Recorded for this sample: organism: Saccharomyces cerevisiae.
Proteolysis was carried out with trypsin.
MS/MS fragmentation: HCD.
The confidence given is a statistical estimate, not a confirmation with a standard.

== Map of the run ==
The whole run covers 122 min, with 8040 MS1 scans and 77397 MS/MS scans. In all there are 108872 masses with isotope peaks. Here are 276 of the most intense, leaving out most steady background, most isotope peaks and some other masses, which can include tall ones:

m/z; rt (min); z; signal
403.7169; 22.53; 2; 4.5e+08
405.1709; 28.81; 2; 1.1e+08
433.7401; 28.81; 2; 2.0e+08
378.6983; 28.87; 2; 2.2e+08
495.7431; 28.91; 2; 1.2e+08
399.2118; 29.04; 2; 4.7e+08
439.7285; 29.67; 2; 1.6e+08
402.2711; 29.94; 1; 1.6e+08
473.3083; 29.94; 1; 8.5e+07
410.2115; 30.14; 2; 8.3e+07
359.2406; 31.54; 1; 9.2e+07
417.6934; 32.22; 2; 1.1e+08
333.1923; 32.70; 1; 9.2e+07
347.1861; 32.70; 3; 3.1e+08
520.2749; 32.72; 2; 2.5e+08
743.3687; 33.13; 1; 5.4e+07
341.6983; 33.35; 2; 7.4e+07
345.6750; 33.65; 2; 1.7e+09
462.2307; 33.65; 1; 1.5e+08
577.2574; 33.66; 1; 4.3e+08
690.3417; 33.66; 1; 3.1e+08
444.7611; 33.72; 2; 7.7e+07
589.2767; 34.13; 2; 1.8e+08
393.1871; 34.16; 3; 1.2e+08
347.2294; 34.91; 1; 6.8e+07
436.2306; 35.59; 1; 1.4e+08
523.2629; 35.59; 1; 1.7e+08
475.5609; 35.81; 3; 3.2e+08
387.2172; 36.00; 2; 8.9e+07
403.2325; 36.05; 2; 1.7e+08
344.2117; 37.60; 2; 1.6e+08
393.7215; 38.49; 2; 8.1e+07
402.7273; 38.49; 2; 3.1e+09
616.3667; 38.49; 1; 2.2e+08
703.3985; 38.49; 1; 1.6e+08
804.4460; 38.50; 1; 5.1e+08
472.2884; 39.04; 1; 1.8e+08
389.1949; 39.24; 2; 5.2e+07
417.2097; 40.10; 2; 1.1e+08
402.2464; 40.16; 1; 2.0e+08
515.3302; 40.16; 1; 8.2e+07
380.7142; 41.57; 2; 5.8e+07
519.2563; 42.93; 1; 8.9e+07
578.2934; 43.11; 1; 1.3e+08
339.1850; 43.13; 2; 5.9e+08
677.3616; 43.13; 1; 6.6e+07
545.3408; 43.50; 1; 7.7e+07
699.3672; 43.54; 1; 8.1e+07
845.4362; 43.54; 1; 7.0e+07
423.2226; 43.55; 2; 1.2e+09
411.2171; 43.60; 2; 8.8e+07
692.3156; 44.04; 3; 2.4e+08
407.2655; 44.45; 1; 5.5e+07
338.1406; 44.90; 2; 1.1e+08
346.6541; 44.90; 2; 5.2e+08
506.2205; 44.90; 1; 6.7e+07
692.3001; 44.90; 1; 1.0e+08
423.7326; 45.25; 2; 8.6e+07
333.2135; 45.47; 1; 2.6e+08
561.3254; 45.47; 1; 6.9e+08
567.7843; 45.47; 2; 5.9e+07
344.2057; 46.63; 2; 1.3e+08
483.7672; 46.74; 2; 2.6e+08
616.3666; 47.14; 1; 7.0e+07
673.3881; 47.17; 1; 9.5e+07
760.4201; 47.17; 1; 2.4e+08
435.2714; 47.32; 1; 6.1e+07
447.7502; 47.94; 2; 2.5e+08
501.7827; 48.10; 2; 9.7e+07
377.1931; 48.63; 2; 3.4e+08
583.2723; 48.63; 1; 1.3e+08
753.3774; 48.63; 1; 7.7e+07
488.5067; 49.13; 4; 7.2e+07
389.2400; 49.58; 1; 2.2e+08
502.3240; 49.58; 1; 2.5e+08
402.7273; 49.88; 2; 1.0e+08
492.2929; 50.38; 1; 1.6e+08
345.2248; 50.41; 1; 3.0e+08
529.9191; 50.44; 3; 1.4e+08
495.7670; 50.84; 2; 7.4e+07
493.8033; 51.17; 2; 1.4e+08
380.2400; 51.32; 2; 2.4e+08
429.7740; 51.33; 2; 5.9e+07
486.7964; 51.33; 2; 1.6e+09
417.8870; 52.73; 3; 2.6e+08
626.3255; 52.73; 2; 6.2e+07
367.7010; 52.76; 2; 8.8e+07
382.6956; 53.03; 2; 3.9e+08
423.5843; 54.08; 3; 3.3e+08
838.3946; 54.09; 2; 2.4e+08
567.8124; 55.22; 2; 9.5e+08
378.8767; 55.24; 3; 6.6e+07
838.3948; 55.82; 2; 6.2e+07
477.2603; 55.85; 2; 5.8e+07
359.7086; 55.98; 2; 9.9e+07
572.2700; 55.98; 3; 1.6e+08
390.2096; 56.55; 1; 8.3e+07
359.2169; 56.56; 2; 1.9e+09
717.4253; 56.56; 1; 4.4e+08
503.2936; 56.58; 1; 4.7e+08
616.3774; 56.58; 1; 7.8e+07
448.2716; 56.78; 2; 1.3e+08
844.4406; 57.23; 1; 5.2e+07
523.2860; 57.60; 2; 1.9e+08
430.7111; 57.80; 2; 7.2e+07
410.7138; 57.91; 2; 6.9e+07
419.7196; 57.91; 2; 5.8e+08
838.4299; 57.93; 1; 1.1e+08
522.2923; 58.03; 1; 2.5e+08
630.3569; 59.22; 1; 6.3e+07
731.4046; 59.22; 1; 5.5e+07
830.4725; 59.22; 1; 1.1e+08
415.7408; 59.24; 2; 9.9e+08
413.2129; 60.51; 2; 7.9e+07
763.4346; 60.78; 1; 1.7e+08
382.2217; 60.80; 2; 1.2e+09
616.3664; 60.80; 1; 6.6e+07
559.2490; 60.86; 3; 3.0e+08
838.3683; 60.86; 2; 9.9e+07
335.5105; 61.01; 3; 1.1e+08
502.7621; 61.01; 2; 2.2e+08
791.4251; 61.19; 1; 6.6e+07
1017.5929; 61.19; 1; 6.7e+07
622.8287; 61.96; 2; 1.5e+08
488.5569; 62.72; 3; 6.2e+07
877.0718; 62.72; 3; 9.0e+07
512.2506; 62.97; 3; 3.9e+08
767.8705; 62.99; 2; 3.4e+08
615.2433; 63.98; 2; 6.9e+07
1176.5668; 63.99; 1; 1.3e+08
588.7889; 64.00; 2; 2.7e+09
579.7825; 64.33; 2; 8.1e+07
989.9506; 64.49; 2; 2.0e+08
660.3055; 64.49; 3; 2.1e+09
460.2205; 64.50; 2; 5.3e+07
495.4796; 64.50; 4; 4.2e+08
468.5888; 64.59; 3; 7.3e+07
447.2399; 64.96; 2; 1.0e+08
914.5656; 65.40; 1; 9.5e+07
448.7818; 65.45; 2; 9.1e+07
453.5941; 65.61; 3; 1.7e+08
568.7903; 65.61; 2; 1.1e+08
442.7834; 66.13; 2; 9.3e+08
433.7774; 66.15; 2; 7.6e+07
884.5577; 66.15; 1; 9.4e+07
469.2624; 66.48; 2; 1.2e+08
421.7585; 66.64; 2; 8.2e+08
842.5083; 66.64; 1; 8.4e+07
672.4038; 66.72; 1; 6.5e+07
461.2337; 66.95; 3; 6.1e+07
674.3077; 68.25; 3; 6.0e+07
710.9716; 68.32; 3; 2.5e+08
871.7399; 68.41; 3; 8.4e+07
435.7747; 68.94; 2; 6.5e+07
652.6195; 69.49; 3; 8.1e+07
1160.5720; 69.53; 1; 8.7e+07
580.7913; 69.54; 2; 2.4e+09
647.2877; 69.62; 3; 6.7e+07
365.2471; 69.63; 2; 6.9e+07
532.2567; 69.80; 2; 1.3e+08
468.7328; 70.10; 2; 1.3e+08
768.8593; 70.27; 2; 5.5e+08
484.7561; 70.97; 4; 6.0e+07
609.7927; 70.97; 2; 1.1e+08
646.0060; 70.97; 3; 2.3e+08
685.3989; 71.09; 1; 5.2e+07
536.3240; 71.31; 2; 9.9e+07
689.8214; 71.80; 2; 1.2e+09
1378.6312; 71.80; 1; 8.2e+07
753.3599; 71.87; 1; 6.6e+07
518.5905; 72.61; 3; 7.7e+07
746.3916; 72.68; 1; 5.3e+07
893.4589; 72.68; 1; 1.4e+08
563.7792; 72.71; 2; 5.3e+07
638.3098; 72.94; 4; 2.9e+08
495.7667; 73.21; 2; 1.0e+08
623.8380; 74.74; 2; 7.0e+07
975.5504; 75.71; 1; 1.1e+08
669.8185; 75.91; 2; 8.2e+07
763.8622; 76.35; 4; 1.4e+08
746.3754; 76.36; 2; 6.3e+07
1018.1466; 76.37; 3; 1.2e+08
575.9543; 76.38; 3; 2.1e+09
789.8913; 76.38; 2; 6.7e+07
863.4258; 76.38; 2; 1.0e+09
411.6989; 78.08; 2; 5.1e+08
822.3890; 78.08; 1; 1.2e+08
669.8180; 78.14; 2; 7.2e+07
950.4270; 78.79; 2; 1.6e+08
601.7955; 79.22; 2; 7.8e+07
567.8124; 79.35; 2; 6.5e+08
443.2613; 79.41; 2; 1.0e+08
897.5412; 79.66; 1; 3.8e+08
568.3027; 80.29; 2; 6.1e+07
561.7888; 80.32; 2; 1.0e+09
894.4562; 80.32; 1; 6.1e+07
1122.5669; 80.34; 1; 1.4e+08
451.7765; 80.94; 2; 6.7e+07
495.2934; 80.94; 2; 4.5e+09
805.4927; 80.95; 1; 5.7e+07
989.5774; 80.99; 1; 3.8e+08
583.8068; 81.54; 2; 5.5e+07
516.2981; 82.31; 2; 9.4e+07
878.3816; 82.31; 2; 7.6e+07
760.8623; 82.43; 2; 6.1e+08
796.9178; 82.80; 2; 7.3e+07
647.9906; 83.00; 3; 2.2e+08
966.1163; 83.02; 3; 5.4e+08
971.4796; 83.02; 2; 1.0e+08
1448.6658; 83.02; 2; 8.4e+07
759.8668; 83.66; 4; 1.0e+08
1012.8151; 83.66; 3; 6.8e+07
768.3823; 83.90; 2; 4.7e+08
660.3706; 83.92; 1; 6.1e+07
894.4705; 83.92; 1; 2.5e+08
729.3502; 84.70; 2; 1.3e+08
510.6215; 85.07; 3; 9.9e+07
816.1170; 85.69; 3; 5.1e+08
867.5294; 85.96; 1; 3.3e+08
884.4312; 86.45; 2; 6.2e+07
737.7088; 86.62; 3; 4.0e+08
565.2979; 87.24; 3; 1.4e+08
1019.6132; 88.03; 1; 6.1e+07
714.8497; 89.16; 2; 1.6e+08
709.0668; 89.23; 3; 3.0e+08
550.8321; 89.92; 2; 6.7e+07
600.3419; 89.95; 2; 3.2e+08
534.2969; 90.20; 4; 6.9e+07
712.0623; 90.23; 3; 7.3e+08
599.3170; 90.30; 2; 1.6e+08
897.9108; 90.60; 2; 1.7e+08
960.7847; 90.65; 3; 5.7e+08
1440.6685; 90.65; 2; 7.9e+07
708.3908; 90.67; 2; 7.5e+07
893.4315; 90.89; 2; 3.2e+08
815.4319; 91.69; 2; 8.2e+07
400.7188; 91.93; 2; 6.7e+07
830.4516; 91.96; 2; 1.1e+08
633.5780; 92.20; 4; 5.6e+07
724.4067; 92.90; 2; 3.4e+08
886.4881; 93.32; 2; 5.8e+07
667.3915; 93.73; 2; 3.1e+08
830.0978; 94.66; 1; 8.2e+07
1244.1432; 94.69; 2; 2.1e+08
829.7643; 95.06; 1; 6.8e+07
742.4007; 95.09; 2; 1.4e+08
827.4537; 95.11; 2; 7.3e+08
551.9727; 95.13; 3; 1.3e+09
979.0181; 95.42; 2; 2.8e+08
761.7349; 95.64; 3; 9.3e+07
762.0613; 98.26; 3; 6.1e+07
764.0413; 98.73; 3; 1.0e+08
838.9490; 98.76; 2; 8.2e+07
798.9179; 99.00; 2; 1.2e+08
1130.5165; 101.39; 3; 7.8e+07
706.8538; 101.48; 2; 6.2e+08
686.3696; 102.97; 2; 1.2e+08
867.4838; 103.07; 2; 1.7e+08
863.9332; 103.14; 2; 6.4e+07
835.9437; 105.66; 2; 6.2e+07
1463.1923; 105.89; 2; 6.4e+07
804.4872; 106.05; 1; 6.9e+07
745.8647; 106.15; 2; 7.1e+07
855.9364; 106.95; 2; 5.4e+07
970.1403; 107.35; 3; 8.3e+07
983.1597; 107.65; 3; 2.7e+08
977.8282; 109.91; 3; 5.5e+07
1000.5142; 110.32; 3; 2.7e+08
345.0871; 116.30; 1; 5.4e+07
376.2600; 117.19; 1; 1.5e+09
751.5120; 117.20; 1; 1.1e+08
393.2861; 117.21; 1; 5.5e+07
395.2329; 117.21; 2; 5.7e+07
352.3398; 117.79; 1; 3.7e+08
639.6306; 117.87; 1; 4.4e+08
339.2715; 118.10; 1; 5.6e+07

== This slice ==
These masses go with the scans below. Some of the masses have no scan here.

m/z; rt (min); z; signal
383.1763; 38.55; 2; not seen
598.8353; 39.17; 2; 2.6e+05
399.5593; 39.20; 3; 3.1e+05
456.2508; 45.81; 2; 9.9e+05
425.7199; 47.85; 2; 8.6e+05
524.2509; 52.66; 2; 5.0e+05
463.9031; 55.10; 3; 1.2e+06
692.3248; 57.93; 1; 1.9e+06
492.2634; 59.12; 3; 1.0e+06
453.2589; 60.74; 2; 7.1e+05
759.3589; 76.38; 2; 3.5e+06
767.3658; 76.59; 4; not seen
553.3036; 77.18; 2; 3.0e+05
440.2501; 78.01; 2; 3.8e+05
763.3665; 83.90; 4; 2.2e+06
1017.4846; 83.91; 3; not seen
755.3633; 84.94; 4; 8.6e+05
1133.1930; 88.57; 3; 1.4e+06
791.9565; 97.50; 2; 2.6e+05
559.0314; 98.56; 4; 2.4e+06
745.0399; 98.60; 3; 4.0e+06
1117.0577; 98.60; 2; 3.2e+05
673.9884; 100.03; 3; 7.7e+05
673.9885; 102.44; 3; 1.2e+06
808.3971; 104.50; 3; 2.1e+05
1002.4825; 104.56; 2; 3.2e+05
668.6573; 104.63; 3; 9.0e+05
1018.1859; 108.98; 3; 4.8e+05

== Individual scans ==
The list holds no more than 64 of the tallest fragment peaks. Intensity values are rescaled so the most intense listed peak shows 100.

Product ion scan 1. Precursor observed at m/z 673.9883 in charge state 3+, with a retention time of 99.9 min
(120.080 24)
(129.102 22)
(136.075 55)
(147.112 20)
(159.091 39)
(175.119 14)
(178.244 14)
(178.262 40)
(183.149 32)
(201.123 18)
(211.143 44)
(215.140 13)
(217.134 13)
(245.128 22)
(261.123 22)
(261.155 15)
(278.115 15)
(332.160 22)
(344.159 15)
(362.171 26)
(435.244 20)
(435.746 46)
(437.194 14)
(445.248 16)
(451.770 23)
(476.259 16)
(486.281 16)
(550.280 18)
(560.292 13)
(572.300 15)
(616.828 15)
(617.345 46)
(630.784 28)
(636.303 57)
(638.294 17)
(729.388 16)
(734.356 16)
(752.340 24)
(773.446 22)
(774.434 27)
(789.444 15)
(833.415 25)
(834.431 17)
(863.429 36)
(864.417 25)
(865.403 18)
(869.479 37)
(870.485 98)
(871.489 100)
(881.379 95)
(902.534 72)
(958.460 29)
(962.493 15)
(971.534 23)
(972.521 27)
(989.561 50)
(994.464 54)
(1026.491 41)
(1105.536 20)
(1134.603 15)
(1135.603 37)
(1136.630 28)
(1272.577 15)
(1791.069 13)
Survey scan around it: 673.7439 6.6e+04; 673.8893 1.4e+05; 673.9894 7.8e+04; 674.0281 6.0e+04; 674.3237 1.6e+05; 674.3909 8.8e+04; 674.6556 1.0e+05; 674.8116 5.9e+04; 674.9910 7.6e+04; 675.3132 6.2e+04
Annotation: y(1) 147.112; y(2) 261.155; y(5) 636.303; y(7) 863.429; y(8) 1026.491; b(4) 437.194; b(5) 550.280; b(7) 752.340; b(8) 881.379; b(9) 994.464; y(1)-H2O 129.102; y(5)-CH4SO 572.300; y(8)-CH4SO 962.493; imm(Y) 136.075
Likeliest peptide: HAPMISDEIYNIVM[+15.9949]ENK
Confidence in the match: 99%

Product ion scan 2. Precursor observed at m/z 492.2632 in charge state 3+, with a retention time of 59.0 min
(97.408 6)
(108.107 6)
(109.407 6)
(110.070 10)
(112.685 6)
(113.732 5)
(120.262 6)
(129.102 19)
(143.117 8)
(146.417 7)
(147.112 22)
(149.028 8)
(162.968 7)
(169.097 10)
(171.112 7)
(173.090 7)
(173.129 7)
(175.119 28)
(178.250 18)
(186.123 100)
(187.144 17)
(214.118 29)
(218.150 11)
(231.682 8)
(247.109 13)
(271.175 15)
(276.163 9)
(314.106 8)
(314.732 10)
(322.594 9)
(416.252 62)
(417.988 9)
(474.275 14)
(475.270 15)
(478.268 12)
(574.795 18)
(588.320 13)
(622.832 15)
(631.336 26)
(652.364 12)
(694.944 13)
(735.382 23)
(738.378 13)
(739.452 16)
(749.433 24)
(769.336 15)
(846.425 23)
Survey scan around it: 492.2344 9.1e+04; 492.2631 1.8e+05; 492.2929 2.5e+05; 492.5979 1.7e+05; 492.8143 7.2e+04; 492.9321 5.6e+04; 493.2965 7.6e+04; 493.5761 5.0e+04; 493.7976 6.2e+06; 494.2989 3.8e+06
Annotation: y(1) 147.112; y(2) 218.150; y(4) 416.252; y(7) 749.433; y(11)++ 574.795; y(12)++ 631.336; b(2) 214.118; y(1)-H2O 129.102; a(2) 186.123; int(LG-CO) 143.117; int(LG) 171.112; imm(H) 110.070
Likeliest peptide: NVLGNNNPHVPTAK
Confidence in the match: 90%

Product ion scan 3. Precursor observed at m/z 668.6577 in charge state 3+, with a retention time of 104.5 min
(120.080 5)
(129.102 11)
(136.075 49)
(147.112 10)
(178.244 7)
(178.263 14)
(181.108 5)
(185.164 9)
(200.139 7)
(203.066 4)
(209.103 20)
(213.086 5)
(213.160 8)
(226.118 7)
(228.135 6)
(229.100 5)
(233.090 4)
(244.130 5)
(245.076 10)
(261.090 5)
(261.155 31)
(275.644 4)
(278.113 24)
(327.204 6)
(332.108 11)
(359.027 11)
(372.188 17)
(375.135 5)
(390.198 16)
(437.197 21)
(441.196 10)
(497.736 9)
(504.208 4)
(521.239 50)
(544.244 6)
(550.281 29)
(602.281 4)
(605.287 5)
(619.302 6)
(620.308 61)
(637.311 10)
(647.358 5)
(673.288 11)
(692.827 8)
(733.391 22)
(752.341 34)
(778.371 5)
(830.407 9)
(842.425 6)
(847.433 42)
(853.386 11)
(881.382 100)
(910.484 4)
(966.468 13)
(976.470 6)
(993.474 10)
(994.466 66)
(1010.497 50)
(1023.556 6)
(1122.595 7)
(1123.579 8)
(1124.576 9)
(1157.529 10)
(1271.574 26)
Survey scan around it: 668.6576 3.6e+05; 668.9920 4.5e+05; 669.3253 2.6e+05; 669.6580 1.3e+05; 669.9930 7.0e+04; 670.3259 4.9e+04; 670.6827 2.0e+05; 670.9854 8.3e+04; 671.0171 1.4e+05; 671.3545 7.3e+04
Compared with scan 1, the neutral mass is about 15.99 Da lighter. Recurring here: scan 1's b(4), b(5), b(7), b(8), b(9), y(1) and y(2). Shifted by that mass: that scan's y(5) to 620.308, y(7) to 847.433, y(8) to 1010.497.
Annotation: y(1) 147.112; y(2) 261.155; y(3) 390.198; y(4) 521.239; y(5) 620.308; y(6) 733.391; y(7) 847.433; y(8) 1010.497; y(9) 1123.579; b(2) 209.103; b(4) 437.197; b(5) 550.281; b(5)++ 275.644; b(6) 637.311; b(7) 752.341; b(8) 881.382; b(8)++ 441.196; b(9) 994.466; b(9)++ 497.736; b(10) 1157.529; b(11) 1271.574; b(12)++ 692.827; y(1)-H2O 129.102; y(2)-NH3 244.130; y(3)-H2O 372.188; y(4)-NH3 504.208; y(7)-NH3 830.407; y(8)-NH3 993.474; b(6)-H2O 619.302; a(2) 181.108; a(8) 853.386; a(9) 966.468; int(IV-CO) 185.164; int(NI-CO) 200.139; int(SD) 203.066; int(IV) 213.160; int(NI) 228.135; int(PM) 229.100; int(DE) 245.076; int(ME) 261.090; int(YN) 278.113; int(NIV) 327.204; int(SDE) 332.108; int(MEN) 375.135; int(PMISD) 544.244; int(PMISDE) 673.288; imm(Y) 136.075; y(9) iso1 1124.576
Likeliest peptide: HAPMISDEIYNIVMENK
Confidence in the match: 99%

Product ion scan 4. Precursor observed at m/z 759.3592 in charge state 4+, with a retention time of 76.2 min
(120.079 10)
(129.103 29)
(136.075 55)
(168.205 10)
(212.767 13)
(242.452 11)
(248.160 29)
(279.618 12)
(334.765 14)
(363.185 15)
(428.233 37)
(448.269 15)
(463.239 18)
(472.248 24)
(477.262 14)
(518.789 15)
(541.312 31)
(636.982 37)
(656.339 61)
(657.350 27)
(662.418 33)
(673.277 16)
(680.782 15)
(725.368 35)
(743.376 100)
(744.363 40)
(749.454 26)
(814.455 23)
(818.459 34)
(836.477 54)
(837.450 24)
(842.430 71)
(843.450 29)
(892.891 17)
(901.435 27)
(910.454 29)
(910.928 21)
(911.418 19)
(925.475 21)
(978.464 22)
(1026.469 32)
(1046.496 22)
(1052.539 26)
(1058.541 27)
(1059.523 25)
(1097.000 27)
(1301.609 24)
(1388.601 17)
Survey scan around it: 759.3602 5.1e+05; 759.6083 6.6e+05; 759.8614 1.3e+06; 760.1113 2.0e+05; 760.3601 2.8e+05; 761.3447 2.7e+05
Annotation: y(2) 248.160; y(4) 448.269; y(6) 662.418; y(7) 749.454; y(8) 836.477; y(10) 1052.539; y(19)++ 1046.496; y(20)++ 1097.000; b(4) 428.233; b(5) 541.312; b(6) 656.339; b(7) 743.376; b(8) 842.430; b(9)++ 472.248; b(12) 1301.609; b(19)++ 1026.469; y(1)-H2O 129.103; y(8)-H2O 818.459; b(7)-H2O 725.368; b(7)-H2O++ 363.185; b(9)-H2O 925.475; b(9)-H2O++ 463.239; b(17)-H2O++ 901.435; imm(Y) 136.075
Likeliest peptide: RDGVLDSVTDQDSKDSTYS[-18.0106]M[+15.9949]SSTLSLTK
Confidence in the match: 55%
Alternative assignments: RDGVLDSVTDQDSKDST[-18.0106]YSM[+15.9949]SSTLSLTK (10%); RDGVLDSVTDQDS[-18.0106]KDSTYSM[+15.9949]SSTLSLTK (10%); RDGVLDSVTDQDSKDS[-18.0106]TYSM[+15.9949]SSTLSLTK (10%)
Localization is not certain.

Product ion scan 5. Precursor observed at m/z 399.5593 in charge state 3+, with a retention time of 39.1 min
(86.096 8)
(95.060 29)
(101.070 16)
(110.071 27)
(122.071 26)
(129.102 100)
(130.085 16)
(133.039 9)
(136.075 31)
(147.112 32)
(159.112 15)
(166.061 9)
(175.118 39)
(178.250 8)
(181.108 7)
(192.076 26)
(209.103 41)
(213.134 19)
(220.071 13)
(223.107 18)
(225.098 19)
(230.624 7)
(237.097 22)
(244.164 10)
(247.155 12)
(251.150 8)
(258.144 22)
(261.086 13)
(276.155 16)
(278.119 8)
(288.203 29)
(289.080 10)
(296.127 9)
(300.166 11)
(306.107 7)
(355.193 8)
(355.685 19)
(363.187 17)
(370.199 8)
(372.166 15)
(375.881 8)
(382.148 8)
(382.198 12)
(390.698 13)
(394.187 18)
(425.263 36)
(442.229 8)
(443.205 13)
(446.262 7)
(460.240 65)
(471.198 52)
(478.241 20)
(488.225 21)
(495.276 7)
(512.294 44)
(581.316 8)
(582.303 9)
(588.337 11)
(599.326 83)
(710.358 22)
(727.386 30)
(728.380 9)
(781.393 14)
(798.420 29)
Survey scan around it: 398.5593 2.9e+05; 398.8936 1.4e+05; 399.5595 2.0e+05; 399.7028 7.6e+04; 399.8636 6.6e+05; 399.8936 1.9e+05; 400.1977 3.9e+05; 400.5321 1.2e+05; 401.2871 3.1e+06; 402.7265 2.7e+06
Annotation: y(1) 147.112; y(2) 276.155; y(3) 363.187; y(4) 460.240; y(4)++ 230.624; y(5) 588.337; y(10)+++ 375.881; b(2) 209.103; y(1)-H2O 129.102; y(1)-NH3 130.085; y(2)-H2O 258.144; y(4)-H2O 442.229; b(5)-H2O 478.241; a(2) 181.108; imm(L/I) 86.096; imm(H) 110.071
Likeliest peptide: AHSVTIKPSEK
Confidence in the match: 99%

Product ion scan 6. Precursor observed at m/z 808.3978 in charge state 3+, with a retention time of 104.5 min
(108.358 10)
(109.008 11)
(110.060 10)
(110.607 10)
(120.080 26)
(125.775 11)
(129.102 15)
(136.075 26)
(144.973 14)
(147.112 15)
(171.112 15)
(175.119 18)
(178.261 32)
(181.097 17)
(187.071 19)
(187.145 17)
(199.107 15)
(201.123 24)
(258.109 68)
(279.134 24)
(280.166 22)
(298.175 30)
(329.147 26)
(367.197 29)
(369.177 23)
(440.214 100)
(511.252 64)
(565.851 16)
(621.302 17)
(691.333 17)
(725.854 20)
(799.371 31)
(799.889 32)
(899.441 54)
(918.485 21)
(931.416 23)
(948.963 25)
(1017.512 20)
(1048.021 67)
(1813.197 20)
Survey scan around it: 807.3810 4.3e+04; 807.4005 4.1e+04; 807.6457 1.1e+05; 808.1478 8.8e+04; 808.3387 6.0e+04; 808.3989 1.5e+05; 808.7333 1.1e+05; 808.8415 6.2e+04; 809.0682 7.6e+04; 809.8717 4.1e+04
Annotation: none made
Likeliest peptide: not identified

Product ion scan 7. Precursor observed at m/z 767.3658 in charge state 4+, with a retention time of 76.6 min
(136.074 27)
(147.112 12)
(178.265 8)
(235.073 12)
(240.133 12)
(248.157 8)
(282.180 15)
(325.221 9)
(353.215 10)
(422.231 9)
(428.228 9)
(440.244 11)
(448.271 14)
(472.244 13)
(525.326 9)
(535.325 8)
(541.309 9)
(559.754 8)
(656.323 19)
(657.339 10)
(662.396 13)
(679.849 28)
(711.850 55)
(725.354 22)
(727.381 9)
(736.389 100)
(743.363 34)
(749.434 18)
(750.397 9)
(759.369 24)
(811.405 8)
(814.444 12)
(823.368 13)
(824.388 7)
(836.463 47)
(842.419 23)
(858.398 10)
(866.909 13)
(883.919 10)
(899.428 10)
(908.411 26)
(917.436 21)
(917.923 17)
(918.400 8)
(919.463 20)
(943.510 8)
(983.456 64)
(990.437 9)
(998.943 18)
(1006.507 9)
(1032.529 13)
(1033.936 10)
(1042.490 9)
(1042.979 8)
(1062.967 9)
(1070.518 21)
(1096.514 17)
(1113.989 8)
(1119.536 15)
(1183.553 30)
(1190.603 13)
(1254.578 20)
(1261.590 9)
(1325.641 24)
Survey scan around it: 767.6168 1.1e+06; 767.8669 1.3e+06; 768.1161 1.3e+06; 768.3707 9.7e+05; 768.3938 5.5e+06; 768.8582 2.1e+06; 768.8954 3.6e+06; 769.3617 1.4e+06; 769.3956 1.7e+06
Annotation: y(1) 147.112; y(2) 248.157; y(4) 448.271; y(6) 662.396; y(7) 749.434; y(8) 836.463; y(10) 1070.518; b(4) 428.228; b(5) 541.309; b(6) 656.323; b(7) 743.363; b(8) 842.419; b(9)++ 472.244; b(15)++ 823.368; b(16)++ 866.909; b(17)++ 917.436; b(18)++ 998.943; b(19)++ 1042.490; y(23)-H2O++ 1254.578; b(7)-H2O 725.354; b(16)-NH3++ 858.398; b(17)-H2O++ 908.411; b(18)-NH3++ 990.437; b(19)-NH3++ 1033.936; imm(Y) 136.074
Likeliest peptide: RDGVLDSVTDQDSK[+14.0157]DSTYSM[+15.9949]SSTLSLTK
Confidence in the match: 40%
Alternative assignments: RDGVLDSVTD[+14.0157]QDSKDSTYSM[+15.9949]SSTLSLTK (15%); RDGVLDSVTDQD[+14.0157]SKDSTYSM[+15.9949]SSTLSLTK (15%); RDGVLDSVTDQDSKD[+14.0157]STYSM[+15.9949]SSTLSLTK (15%)
Localization is not certain.

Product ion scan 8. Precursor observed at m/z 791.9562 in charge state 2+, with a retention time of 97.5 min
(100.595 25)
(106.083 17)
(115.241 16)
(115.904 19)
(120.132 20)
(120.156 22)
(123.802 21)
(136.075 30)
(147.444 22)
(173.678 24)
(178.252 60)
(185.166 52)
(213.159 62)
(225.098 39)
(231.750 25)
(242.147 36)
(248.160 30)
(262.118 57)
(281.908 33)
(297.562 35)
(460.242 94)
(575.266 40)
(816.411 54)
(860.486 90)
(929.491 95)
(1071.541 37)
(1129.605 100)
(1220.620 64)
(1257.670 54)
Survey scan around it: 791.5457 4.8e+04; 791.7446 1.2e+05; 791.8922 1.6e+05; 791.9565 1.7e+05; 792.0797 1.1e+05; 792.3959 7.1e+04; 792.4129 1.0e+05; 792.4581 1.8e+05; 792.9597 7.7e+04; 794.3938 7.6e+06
Annotation: y(2) 248.160; y(4) 460.242; y(5) 575.266; y(7) 816.411; y(8) 929.491; y(10) 1129.605; y(11) 1257.670; b(2) 213.159; a(2) 185.166; int(LQ) 242.147
Likeliest peptide: LVLQSILIQDPDTK
Confidence in the match: 99%

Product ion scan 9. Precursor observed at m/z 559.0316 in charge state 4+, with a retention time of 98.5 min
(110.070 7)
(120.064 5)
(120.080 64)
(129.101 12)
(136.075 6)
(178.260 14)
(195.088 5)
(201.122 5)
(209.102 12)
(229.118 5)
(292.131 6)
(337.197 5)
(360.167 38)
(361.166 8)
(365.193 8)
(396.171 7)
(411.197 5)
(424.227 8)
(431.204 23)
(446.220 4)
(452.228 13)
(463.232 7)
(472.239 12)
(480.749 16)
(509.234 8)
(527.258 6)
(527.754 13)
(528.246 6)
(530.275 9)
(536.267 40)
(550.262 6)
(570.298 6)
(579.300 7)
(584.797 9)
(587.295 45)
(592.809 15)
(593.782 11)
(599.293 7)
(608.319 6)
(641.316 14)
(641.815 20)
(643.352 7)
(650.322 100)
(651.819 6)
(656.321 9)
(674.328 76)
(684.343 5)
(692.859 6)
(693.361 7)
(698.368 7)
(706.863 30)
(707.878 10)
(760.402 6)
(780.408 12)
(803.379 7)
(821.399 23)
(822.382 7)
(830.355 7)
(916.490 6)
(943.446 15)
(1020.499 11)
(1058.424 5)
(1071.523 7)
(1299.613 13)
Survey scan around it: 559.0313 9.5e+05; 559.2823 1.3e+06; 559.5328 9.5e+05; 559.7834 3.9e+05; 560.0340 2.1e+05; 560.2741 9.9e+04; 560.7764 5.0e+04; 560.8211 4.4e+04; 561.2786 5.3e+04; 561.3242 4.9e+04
Annotation: y(3) 360.167; y(4) 431.204; y(5) 530.275; y(6) 587.295; y(7) 674.328; y(8) 821.399; y(8)++ 411.197; b(5) 608.319; b(7) 780.408; b(8)++ 472.239; b(9) 1071.523; b(9)++ 536.267; b(10)++ 592.809; b(11)++ 650.322; b(12)++ 706.863; y(7)-H2O 656.321; y(8)-H2O 803.379; b(8)-H2O++ 463.232; b(9)-H2O++ 527.258; b(9)-NH3++ 527.754; b(11)-H2O++ 641.316; b(11)-NH3++ 641.815; int(HG) 195.088; int(HA) 209.102; int(LD) 229.118; int(YQ) 292.131; int(GVAH) 365.193; imm(H) 110.070; imm(F) 120.080; imm(Y) 136.075
Likeliest peptide: LKDNHATYQLDLFSGVAHGF
Confidence in the match: 99%

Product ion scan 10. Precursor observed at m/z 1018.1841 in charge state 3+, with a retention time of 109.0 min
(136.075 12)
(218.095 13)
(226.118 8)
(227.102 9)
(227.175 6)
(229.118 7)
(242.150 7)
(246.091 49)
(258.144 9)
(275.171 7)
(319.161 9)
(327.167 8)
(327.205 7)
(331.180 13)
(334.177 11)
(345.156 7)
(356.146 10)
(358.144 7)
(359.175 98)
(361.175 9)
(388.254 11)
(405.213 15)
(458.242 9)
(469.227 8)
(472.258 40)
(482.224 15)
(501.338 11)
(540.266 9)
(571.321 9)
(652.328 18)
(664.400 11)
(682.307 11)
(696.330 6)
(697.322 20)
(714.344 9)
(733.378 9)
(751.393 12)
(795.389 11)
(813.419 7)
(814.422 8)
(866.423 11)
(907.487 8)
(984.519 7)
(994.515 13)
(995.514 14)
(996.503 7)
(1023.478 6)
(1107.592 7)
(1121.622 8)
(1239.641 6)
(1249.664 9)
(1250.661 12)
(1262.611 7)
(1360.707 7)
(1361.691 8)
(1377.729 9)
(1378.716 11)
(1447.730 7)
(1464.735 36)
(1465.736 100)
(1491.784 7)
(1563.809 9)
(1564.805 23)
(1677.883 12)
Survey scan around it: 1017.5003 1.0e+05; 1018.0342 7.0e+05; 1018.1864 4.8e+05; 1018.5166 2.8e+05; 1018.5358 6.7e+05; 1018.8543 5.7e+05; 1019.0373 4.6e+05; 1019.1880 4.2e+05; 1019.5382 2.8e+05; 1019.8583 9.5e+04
Annotation: y(2) 275.171; y(3) 388.254; y(4) 501.338; y(5) 664.400; y(10) 1249.664; y(11) 1377.729; b(3) 334.177; b(4) 405.213; b(6) 697.322; b(9) 1023.478; y(2)-NH3 258.144; y(11)-NH3 1360.707; imm(Y) 136.075; y(10) iso1 1250.661
Likeliest peptide: AVYAYEPQTPEELAIQEDDLLYLLQK
Confidence in the match: 90%

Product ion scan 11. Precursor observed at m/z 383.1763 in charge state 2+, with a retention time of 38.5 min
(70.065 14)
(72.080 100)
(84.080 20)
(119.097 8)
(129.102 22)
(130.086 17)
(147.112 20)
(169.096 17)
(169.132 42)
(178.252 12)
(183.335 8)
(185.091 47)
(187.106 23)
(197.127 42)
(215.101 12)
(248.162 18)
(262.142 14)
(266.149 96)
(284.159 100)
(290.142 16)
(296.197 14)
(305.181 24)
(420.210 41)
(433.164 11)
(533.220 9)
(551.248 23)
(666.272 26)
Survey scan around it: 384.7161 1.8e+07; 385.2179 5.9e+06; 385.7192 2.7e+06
Annotation: y(1) 147.112; y(2) 262.142; y(4) 420.210; y(5) 551.248; y(6) 666.272; b(2) 215.101; y(1)-H2O 129.102; y(1)-NH3 130.086; a(2) 187.106; imm(V) 72.080; imm(K-NH3) 84.080
Likeliest peptide: VDMTGDK
Confidence in the match: 90%

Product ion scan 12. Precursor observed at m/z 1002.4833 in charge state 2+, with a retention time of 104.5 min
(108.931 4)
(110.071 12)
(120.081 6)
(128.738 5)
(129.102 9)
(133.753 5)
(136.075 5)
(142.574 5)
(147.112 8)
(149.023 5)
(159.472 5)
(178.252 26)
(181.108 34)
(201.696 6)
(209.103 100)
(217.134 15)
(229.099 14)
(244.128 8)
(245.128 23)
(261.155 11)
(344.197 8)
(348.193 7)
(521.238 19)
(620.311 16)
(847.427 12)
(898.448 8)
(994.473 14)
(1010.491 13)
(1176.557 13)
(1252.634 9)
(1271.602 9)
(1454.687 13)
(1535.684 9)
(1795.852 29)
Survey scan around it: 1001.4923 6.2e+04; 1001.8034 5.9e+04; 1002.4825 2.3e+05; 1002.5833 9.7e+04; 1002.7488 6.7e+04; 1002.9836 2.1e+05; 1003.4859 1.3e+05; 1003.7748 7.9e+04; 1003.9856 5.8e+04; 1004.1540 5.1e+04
Same neutral mass as scan 3, in a different charge state and at about the same time. Shared peaks include scan 3's b(2), b(9), y(1), y(2), y(4), y(5), y(7) and y(8).
Annotation: y(1) 147.112; y(2) 261.155; y(4) 521.238; y(5) 620.311; y(7) 847.427; y(8) 1010.491; y(10) 1252.634; y(12) 1454.687; y(15) 1795.852; y(15)++ 898.448; b(2) 209.103; b(9) 994.473; y(1)-H2O 129.102; y(2)-NH3 244.128; a(2) 181.108; int(PM) 229.099; int(IVM) 344.197; imm(H) 110.071; imm(Y) 136.075
Likeliest peptide: HAPMISDEIYNIVMENK
Confidence in the match: 99%

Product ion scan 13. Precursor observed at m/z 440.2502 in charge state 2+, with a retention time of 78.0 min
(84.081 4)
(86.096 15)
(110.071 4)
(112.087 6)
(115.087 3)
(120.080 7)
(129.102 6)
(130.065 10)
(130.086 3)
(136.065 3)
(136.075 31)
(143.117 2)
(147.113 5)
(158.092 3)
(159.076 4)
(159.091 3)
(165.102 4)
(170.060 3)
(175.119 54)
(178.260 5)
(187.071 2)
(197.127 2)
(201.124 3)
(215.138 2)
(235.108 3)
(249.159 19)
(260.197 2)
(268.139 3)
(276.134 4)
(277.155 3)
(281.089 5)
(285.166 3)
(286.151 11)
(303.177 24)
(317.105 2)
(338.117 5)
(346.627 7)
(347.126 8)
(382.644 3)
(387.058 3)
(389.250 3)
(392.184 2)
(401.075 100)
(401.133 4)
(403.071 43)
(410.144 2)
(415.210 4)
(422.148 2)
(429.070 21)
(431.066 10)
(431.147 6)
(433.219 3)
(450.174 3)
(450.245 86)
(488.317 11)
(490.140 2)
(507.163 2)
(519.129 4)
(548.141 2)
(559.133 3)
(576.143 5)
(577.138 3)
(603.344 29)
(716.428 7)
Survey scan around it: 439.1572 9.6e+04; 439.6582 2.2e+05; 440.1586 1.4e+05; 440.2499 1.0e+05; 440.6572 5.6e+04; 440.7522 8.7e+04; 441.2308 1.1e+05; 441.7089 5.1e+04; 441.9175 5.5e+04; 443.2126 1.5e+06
Annotation: y(1) 175.119; y(3) 389.250; y(4) 488.317; y(5) 603.344; y(6) 716.428; b(2) 277.155; b(3) 392.184; y(1)-NH3 158.092; a(2) 249.159; imm(L/I) 86.096; imm(R-NH3) 112.087; imm(Y) 136.075
Likeliest peptide: YLDVTLR
Confidence in the match: 95%

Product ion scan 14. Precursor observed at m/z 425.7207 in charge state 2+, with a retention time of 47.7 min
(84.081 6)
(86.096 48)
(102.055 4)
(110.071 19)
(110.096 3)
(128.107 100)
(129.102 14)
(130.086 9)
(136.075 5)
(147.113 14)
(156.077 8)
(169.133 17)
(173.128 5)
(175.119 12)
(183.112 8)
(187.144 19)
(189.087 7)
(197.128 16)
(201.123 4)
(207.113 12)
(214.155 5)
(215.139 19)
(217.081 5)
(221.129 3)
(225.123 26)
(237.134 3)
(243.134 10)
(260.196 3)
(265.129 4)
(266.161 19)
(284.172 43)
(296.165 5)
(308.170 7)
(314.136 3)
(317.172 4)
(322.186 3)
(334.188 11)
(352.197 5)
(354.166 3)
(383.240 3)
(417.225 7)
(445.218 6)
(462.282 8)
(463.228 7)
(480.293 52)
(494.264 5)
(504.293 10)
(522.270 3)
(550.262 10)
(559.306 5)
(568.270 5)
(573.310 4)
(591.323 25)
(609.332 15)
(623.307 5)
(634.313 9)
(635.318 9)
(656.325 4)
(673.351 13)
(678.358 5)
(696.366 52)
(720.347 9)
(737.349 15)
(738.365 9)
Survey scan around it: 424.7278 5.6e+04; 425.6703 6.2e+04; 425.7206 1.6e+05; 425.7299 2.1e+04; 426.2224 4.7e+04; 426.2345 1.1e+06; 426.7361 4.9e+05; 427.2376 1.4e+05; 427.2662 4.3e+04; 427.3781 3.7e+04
Annotation: y(1) 147.113; y(2) 260.196; y(4) 494.264; y(5) 623.307; y(6) 737.349; y(1)-H2O 129.102; y(1)-NH3 130.086; y(5)-CH4SO 559.306; y(6)-CH4SO 673.351; imm(K-NH3) 84.081; imm(L/I) 86.096; imm(E) 102.055
Likeliest peptide: INESM[+15.9949]IK
Confidence in the match: 90%

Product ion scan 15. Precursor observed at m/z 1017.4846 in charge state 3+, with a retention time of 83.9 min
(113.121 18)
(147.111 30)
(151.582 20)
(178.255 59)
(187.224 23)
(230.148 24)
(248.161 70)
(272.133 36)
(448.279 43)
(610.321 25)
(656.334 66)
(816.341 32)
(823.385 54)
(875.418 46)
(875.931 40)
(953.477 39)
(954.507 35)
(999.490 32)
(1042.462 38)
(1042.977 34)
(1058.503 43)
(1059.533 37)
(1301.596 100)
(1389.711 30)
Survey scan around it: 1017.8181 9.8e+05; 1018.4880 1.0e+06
Annotation: y(1) 147.111; y(2) 248.161; y(4) 448.279; y(16)++ 875.418; b(2) 272.133; b(6) 656.334; b(10) 1058.503; b(12) 1301.596; b(15)++ 823.385; b(19)++ 1042.462; y(2)-H2O 230.148
Likeliest peptide: RDGVLDSVTDQDSK[+14.0157]DSTYSMSSTLSLTK
Confidence in the match: 30%
Alternative assignments: RDGVLDSVTDQDSKD[+14.0157]STYSMSSTLSLTK (10%)
Localization is not certain.

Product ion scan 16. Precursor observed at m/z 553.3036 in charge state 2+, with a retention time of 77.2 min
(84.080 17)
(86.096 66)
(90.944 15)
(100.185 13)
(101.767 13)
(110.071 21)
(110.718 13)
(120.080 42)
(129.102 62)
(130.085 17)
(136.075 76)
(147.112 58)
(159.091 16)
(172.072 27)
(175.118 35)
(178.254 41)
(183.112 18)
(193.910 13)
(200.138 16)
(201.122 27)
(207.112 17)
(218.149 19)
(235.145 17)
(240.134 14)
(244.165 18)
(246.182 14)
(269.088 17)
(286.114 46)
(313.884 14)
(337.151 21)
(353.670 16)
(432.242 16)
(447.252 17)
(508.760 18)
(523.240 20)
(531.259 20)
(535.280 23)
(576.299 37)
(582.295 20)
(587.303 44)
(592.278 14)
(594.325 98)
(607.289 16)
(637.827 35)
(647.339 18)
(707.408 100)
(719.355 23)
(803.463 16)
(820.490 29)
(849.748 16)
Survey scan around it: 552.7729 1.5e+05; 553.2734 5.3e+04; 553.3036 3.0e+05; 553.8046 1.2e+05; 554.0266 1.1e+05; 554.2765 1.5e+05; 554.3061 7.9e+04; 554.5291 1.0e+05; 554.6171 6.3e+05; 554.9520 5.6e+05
Annotation: y(1) 147.112; y(2) 218.149; y(4) 447.252; y(5) 594.325; y(6) 707.408; y(7) 820.490; b(2) 172.072; b(3) 286.114; y(1)-H2O 129.102; y(1)-NH3 130.085; y(2)-H2O 200.138; y(2)-NH3 201.122; y(7)-NH3 803.463; b(3)-NH3 269.088; imm(K-NH3) 84.080; imm(L/I) 86.096; imm(F) 120.080
Likeliest peptide: GNNLLFQTAK
Confidence in the match: 99%

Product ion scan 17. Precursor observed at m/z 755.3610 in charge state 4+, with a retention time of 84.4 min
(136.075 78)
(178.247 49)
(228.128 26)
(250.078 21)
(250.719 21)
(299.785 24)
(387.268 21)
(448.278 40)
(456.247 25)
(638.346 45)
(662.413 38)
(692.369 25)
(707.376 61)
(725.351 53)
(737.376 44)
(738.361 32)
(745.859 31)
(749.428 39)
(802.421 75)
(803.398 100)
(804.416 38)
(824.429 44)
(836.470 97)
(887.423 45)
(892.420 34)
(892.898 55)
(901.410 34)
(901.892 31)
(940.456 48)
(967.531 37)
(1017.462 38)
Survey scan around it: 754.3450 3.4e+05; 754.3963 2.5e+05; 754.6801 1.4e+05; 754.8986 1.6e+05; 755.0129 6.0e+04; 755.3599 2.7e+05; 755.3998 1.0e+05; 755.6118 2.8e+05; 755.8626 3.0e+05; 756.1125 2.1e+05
Annotation: y(4) 448.278; y(6) 662.413; y(7) 749.428; y(8) 836.470; y(9) 967.531; b(7) 725.351; b(8) 824.429; b(17)++ 901.410; b(17)-H2O++ 892.420; b(17)-NH3++ 892.898; b(19)-H2O++ 1017.462; imm(Y) 136.075
Likeliest peptide: RDGVLDS[-18.0106]VTDQDSKDSTYSMSSTLSLTK
Confidence in the match: 15%
Alternative assignments: RD[-18.0106]GVLDSVTDQDSKDSTYSMSSTLSLTK (10%); RDGVLD[-18.0106]SVTDQDSKDSTYSMSSTLSLTK (10%)
Localization is not certain.

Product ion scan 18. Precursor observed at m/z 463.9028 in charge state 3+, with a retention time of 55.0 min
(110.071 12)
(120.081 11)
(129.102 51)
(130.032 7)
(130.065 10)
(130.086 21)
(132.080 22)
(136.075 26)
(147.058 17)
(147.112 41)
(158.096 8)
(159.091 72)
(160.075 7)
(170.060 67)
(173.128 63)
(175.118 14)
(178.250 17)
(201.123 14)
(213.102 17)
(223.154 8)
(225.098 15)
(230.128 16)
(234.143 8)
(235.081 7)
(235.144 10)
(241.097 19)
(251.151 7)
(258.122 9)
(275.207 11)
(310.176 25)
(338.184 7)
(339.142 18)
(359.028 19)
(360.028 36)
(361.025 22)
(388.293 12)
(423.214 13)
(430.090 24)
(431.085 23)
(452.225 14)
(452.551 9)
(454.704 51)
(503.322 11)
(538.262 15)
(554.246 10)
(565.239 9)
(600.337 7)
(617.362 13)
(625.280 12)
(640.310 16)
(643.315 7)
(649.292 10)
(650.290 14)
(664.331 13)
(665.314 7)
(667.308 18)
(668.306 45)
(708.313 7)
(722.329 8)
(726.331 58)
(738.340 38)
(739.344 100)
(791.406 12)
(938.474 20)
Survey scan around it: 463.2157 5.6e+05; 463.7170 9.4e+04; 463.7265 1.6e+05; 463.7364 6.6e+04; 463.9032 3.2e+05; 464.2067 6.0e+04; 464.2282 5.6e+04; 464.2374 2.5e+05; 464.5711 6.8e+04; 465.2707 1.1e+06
Annotation: y(1) 147.112; y(2) 275.207; y(3) 388.293; y(4) 503.322; y(5) 617.362; y(6) 791.406; y(7) 938.474; b(3) 339.142; b(4) 452.225; y(1)-H2O 129.102; y(1)-NH3 130.086; y(5)-NH3 600.337; imm(H) 110.071; imm(F) 120.081
Likeliest peptide: NSHIFC[+71.0371]NDLKK
Confidence in the match: 90%

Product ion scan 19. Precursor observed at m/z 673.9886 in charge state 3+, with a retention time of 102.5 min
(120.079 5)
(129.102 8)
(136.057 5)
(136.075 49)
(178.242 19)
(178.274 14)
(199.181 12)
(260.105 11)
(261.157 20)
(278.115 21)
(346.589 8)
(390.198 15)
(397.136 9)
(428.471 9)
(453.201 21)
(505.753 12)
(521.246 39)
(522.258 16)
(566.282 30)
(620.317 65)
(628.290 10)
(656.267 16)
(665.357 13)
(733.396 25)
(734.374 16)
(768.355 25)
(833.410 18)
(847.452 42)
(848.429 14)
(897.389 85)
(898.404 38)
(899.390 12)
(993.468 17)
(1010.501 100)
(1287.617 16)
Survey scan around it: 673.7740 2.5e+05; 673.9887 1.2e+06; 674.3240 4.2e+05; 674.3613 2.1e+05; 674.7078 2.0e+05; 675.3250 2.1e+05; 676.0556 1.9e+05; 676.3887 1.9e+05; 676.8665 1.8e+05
Relative to scan 12, this peptide measures about 15.99 Da heavier. The peaks in common include scan 12's y(2), y(4), y(5) and y(8).
Annotation: y(2) 261.157; y(3) 390.198; y(4) 521.246; y(5) 620.317; y(6) 733.396; y(7) 847.452; y(8) 1010.501; y(8)++ 505.753; b(4) 453.201; b(5) 566.282; b(7) 768.355; b(8) 897.389; y(1)-H2O 129.102; y(8)-NH3 993.468; int(YN) 278.115; imm(Y) 136.075
Likeliest peptide: HAPM[+15.9949]ISDEIYNIVMENK
Confidence in the match: 99%

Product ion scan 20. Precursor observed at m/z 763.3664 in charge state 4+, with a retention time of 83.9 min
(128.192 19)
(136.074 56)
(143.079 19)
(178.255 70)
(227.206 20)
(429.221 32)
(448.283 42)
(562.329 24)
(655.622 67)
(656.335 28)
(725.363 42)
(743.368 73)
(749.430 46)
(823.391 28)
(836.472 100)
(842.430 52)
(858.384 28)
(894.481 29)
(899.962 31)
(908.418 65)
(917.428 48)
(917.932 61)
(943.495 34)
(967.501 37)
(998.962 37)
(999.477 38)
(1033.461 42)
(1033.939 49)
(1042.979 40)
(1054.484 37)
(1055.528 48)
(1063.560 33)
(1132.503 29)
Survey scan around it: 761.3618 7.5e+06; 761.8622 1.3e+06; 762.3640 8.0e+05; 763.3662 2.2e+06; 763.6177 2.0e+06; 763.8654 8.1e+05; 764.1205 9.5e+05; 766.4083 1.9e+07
Annotation: none made
Likeliest peptide: unidentified

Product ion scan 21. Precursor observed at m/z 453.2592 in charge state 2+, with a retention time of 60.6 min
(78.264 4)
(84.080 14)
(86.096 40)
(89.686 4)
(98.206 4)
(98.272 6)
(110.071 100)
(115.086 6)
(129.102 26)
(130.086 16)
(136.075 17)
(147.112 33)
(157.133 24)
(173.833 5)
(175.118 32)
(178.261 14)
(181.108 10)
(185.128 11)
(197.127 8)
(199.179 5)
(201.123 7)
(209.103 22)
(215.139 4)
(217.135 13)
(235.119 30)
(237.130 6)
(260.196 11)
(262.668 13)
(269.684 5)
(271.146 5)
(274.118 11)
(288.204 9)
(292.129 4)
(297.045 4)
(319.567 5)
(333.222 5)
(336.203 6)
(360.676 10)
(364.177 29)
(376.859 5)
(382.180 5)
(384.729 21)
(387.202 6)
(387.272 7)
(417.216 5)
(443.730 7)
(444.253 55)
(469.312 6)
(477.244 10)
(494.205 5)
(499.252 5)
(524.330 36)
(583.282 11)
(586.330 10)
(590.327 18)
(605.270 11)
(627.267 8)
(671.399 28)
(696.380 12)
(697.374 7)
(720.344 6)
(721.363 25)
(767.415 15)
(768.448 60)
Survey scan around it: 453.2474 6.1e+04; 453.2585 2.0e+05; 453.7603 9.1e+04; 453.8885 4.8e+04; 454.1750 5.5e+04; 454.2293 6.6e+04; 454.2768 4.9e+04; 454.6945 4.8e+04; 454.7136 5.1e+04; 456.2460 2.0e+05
Annotation: y(1) 175.118; y(2) 288.204; y(3) 387.272; y(4) 524.330; y(4)++ 262.668; y(5) 671.399; y(5)++ 336.203; y(6) 768.448; y(6)++ 384.729; b(2) 235.119; b(3)-H2O 364.177; prec-H2O++ 444.253; imm(L/I) 86.096; imm(H) 110.071
Likeliest peptide: HPFHVLR
Confidence in the match: 98%

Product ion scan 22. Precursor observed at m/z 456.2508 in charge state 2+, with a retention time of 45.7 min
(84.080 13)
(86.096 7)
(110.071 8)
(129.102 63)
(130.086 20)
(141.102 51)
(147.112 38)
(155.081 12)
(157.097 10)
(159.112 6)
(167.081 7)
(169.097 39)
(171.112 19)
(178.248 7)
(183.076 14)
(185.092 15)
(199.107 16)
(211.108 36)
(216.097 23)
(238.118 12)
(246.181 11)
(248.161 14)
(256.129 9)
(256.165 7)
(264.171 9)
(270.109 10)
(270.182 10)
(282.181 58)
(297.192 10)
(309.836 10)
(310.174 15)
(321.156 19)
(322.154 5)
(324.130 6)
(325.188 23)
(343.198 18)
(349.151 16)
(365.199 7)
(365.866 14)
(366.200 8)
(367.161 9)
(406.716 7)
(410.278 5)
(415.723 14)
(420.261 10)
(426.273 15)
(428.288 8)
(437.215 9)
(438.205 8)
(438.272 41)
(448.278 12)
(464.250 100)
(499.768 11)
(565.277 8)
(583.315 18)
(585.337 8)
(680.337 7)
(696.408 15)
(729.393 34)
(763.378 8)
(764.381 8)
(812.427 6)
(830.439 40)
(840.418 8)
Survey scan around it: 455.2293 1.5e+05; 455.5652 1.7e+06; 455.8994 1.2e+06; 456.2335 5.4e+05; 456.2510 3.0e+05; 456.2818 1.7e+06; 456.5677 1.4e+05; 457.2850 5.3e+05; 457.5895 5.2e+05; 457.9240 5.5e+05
Annotation: y(1) 147.112; y(5) 583.315; y(6) 696.408; b(2) 216.097; y(1)-H2O 129.102; y(1)-NH3 130.086; imm(K-NH3) 84.080; imm(L/I) 86.096; imm(H) 110.071
Likeliest peptide: TNIGEHIK
Confidence in the match: 90%

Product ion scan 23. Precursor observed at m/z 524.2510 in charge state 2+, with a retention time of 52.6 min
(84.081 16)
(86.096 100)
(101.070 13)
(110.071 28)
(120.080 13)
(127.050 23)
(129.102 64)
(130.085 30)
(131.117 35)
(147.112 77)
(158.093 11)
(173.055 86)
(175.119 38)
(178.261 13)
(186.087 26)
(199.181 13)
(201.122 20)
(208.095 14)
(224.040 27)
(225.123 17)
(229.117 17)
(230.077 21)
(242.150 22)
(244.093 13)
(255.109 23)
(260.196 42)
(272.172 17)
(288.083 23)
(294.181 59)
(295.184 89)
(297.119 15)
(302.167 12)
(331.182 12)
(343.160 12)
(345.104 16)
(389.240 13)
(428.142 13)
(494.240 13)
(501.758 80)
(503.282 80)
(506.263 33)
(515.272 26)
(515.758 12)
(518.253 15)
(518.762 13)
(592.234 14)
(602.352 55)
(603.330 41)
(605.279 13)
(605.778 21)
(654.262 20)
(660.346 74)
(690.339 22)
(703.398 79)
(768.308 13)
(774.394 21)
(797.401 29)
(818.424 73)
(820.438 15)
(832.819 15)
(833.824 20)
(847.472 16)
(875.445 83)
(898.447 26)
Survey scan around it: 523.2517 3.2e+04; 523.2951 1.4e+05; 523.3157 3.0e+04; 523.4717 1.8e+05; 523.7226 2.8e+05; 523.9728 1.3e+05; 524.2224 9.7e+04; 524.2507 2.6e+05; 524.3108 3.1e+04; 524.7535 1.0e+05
Annotation: y(1) 147.112; y(2) 260.196; y(3) 389.240; y(4) 503.282; y(5) 602.352; y(6) 703.398; y(7) 818.424; y(8) 875.445; b(2) 173.055; b(3) 230.077; b(4) 345.104; y(1)-H2O 129.102; y(1)-NH3 130.085; b(5)-H2O 428.142; int(N[+0.9840]GD) 288.083; int(VNE) 343.160; imm(K-NH3) 84.081; imm(L/I) 86.096
Likeliest peptide: GN[+0.9840]GDTVNEIK
Confidence in the match: 95%

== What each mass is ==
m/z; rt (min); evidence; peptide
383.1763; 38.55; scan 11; VDMTGDK
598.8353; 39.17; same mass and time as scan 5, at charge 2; AHSVTIKPSEK
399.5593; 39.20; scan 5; AHSVTIKPSEK
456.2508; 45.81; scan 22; TNIGEHIK
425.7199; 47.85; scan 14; INESM[+15.9949]IK
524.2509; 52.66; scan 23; GN[+0.9840]GDTVNEIK
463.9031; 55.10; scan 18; NSHIFC[+71.0371]NDLKK
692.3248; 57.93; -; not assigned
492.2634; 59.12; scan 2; NVLGNNNPHVPTAK
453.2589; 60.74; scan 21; HPFHVLR
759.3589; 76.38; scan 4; RDGVLDSVTDQDSKDSTYS[-18.0106]M[+15.9949]SSTLSLTK (uncertain)
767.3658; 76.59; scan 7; RDGVLDSVTDQDSK[+14.0157]DSTYSM[+15.9949]SSTLSLTK (site uncertain)
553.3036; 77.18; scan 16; GNNLLFQTAK
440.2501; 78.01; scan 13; YLDVTLR
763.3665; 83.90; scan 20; not assigned
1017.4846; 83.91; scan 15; RDGVLDSVTDQDSK[+14.0157]DSTYSMSSTLSLTK (only a guess)
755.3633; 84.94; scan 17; RDGVLDS[-18.0106]VTDQDSKDSTYSMSSTLSLTK (only a guess)
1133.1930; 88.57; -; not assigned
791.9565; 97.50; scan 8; LVLQSILIQDPDTK
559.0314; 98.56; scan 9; LKDNHATYQLDLFSGVAHGF
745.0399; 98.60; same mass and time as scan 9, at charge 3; LKDNHATYQLDLFSGVAHGF
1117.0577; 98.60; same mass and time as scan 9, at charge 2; LKDNHATYQLDLFSGVAHGF
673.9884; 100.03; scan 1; HAPMISDEIYNIVM[+15.9949]ENK
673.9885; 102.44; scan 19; HAPM[+15.9949]ISDEIYNIVMENK
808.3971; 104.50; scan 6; not assigned
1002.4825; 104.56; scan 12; HAPMISDEIYNIVMENK
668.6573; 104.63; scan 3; HAPMISDEIYNIVMENK
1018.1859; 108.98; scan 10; AVYAYEPQTPEELAIQEDDLLYLLQK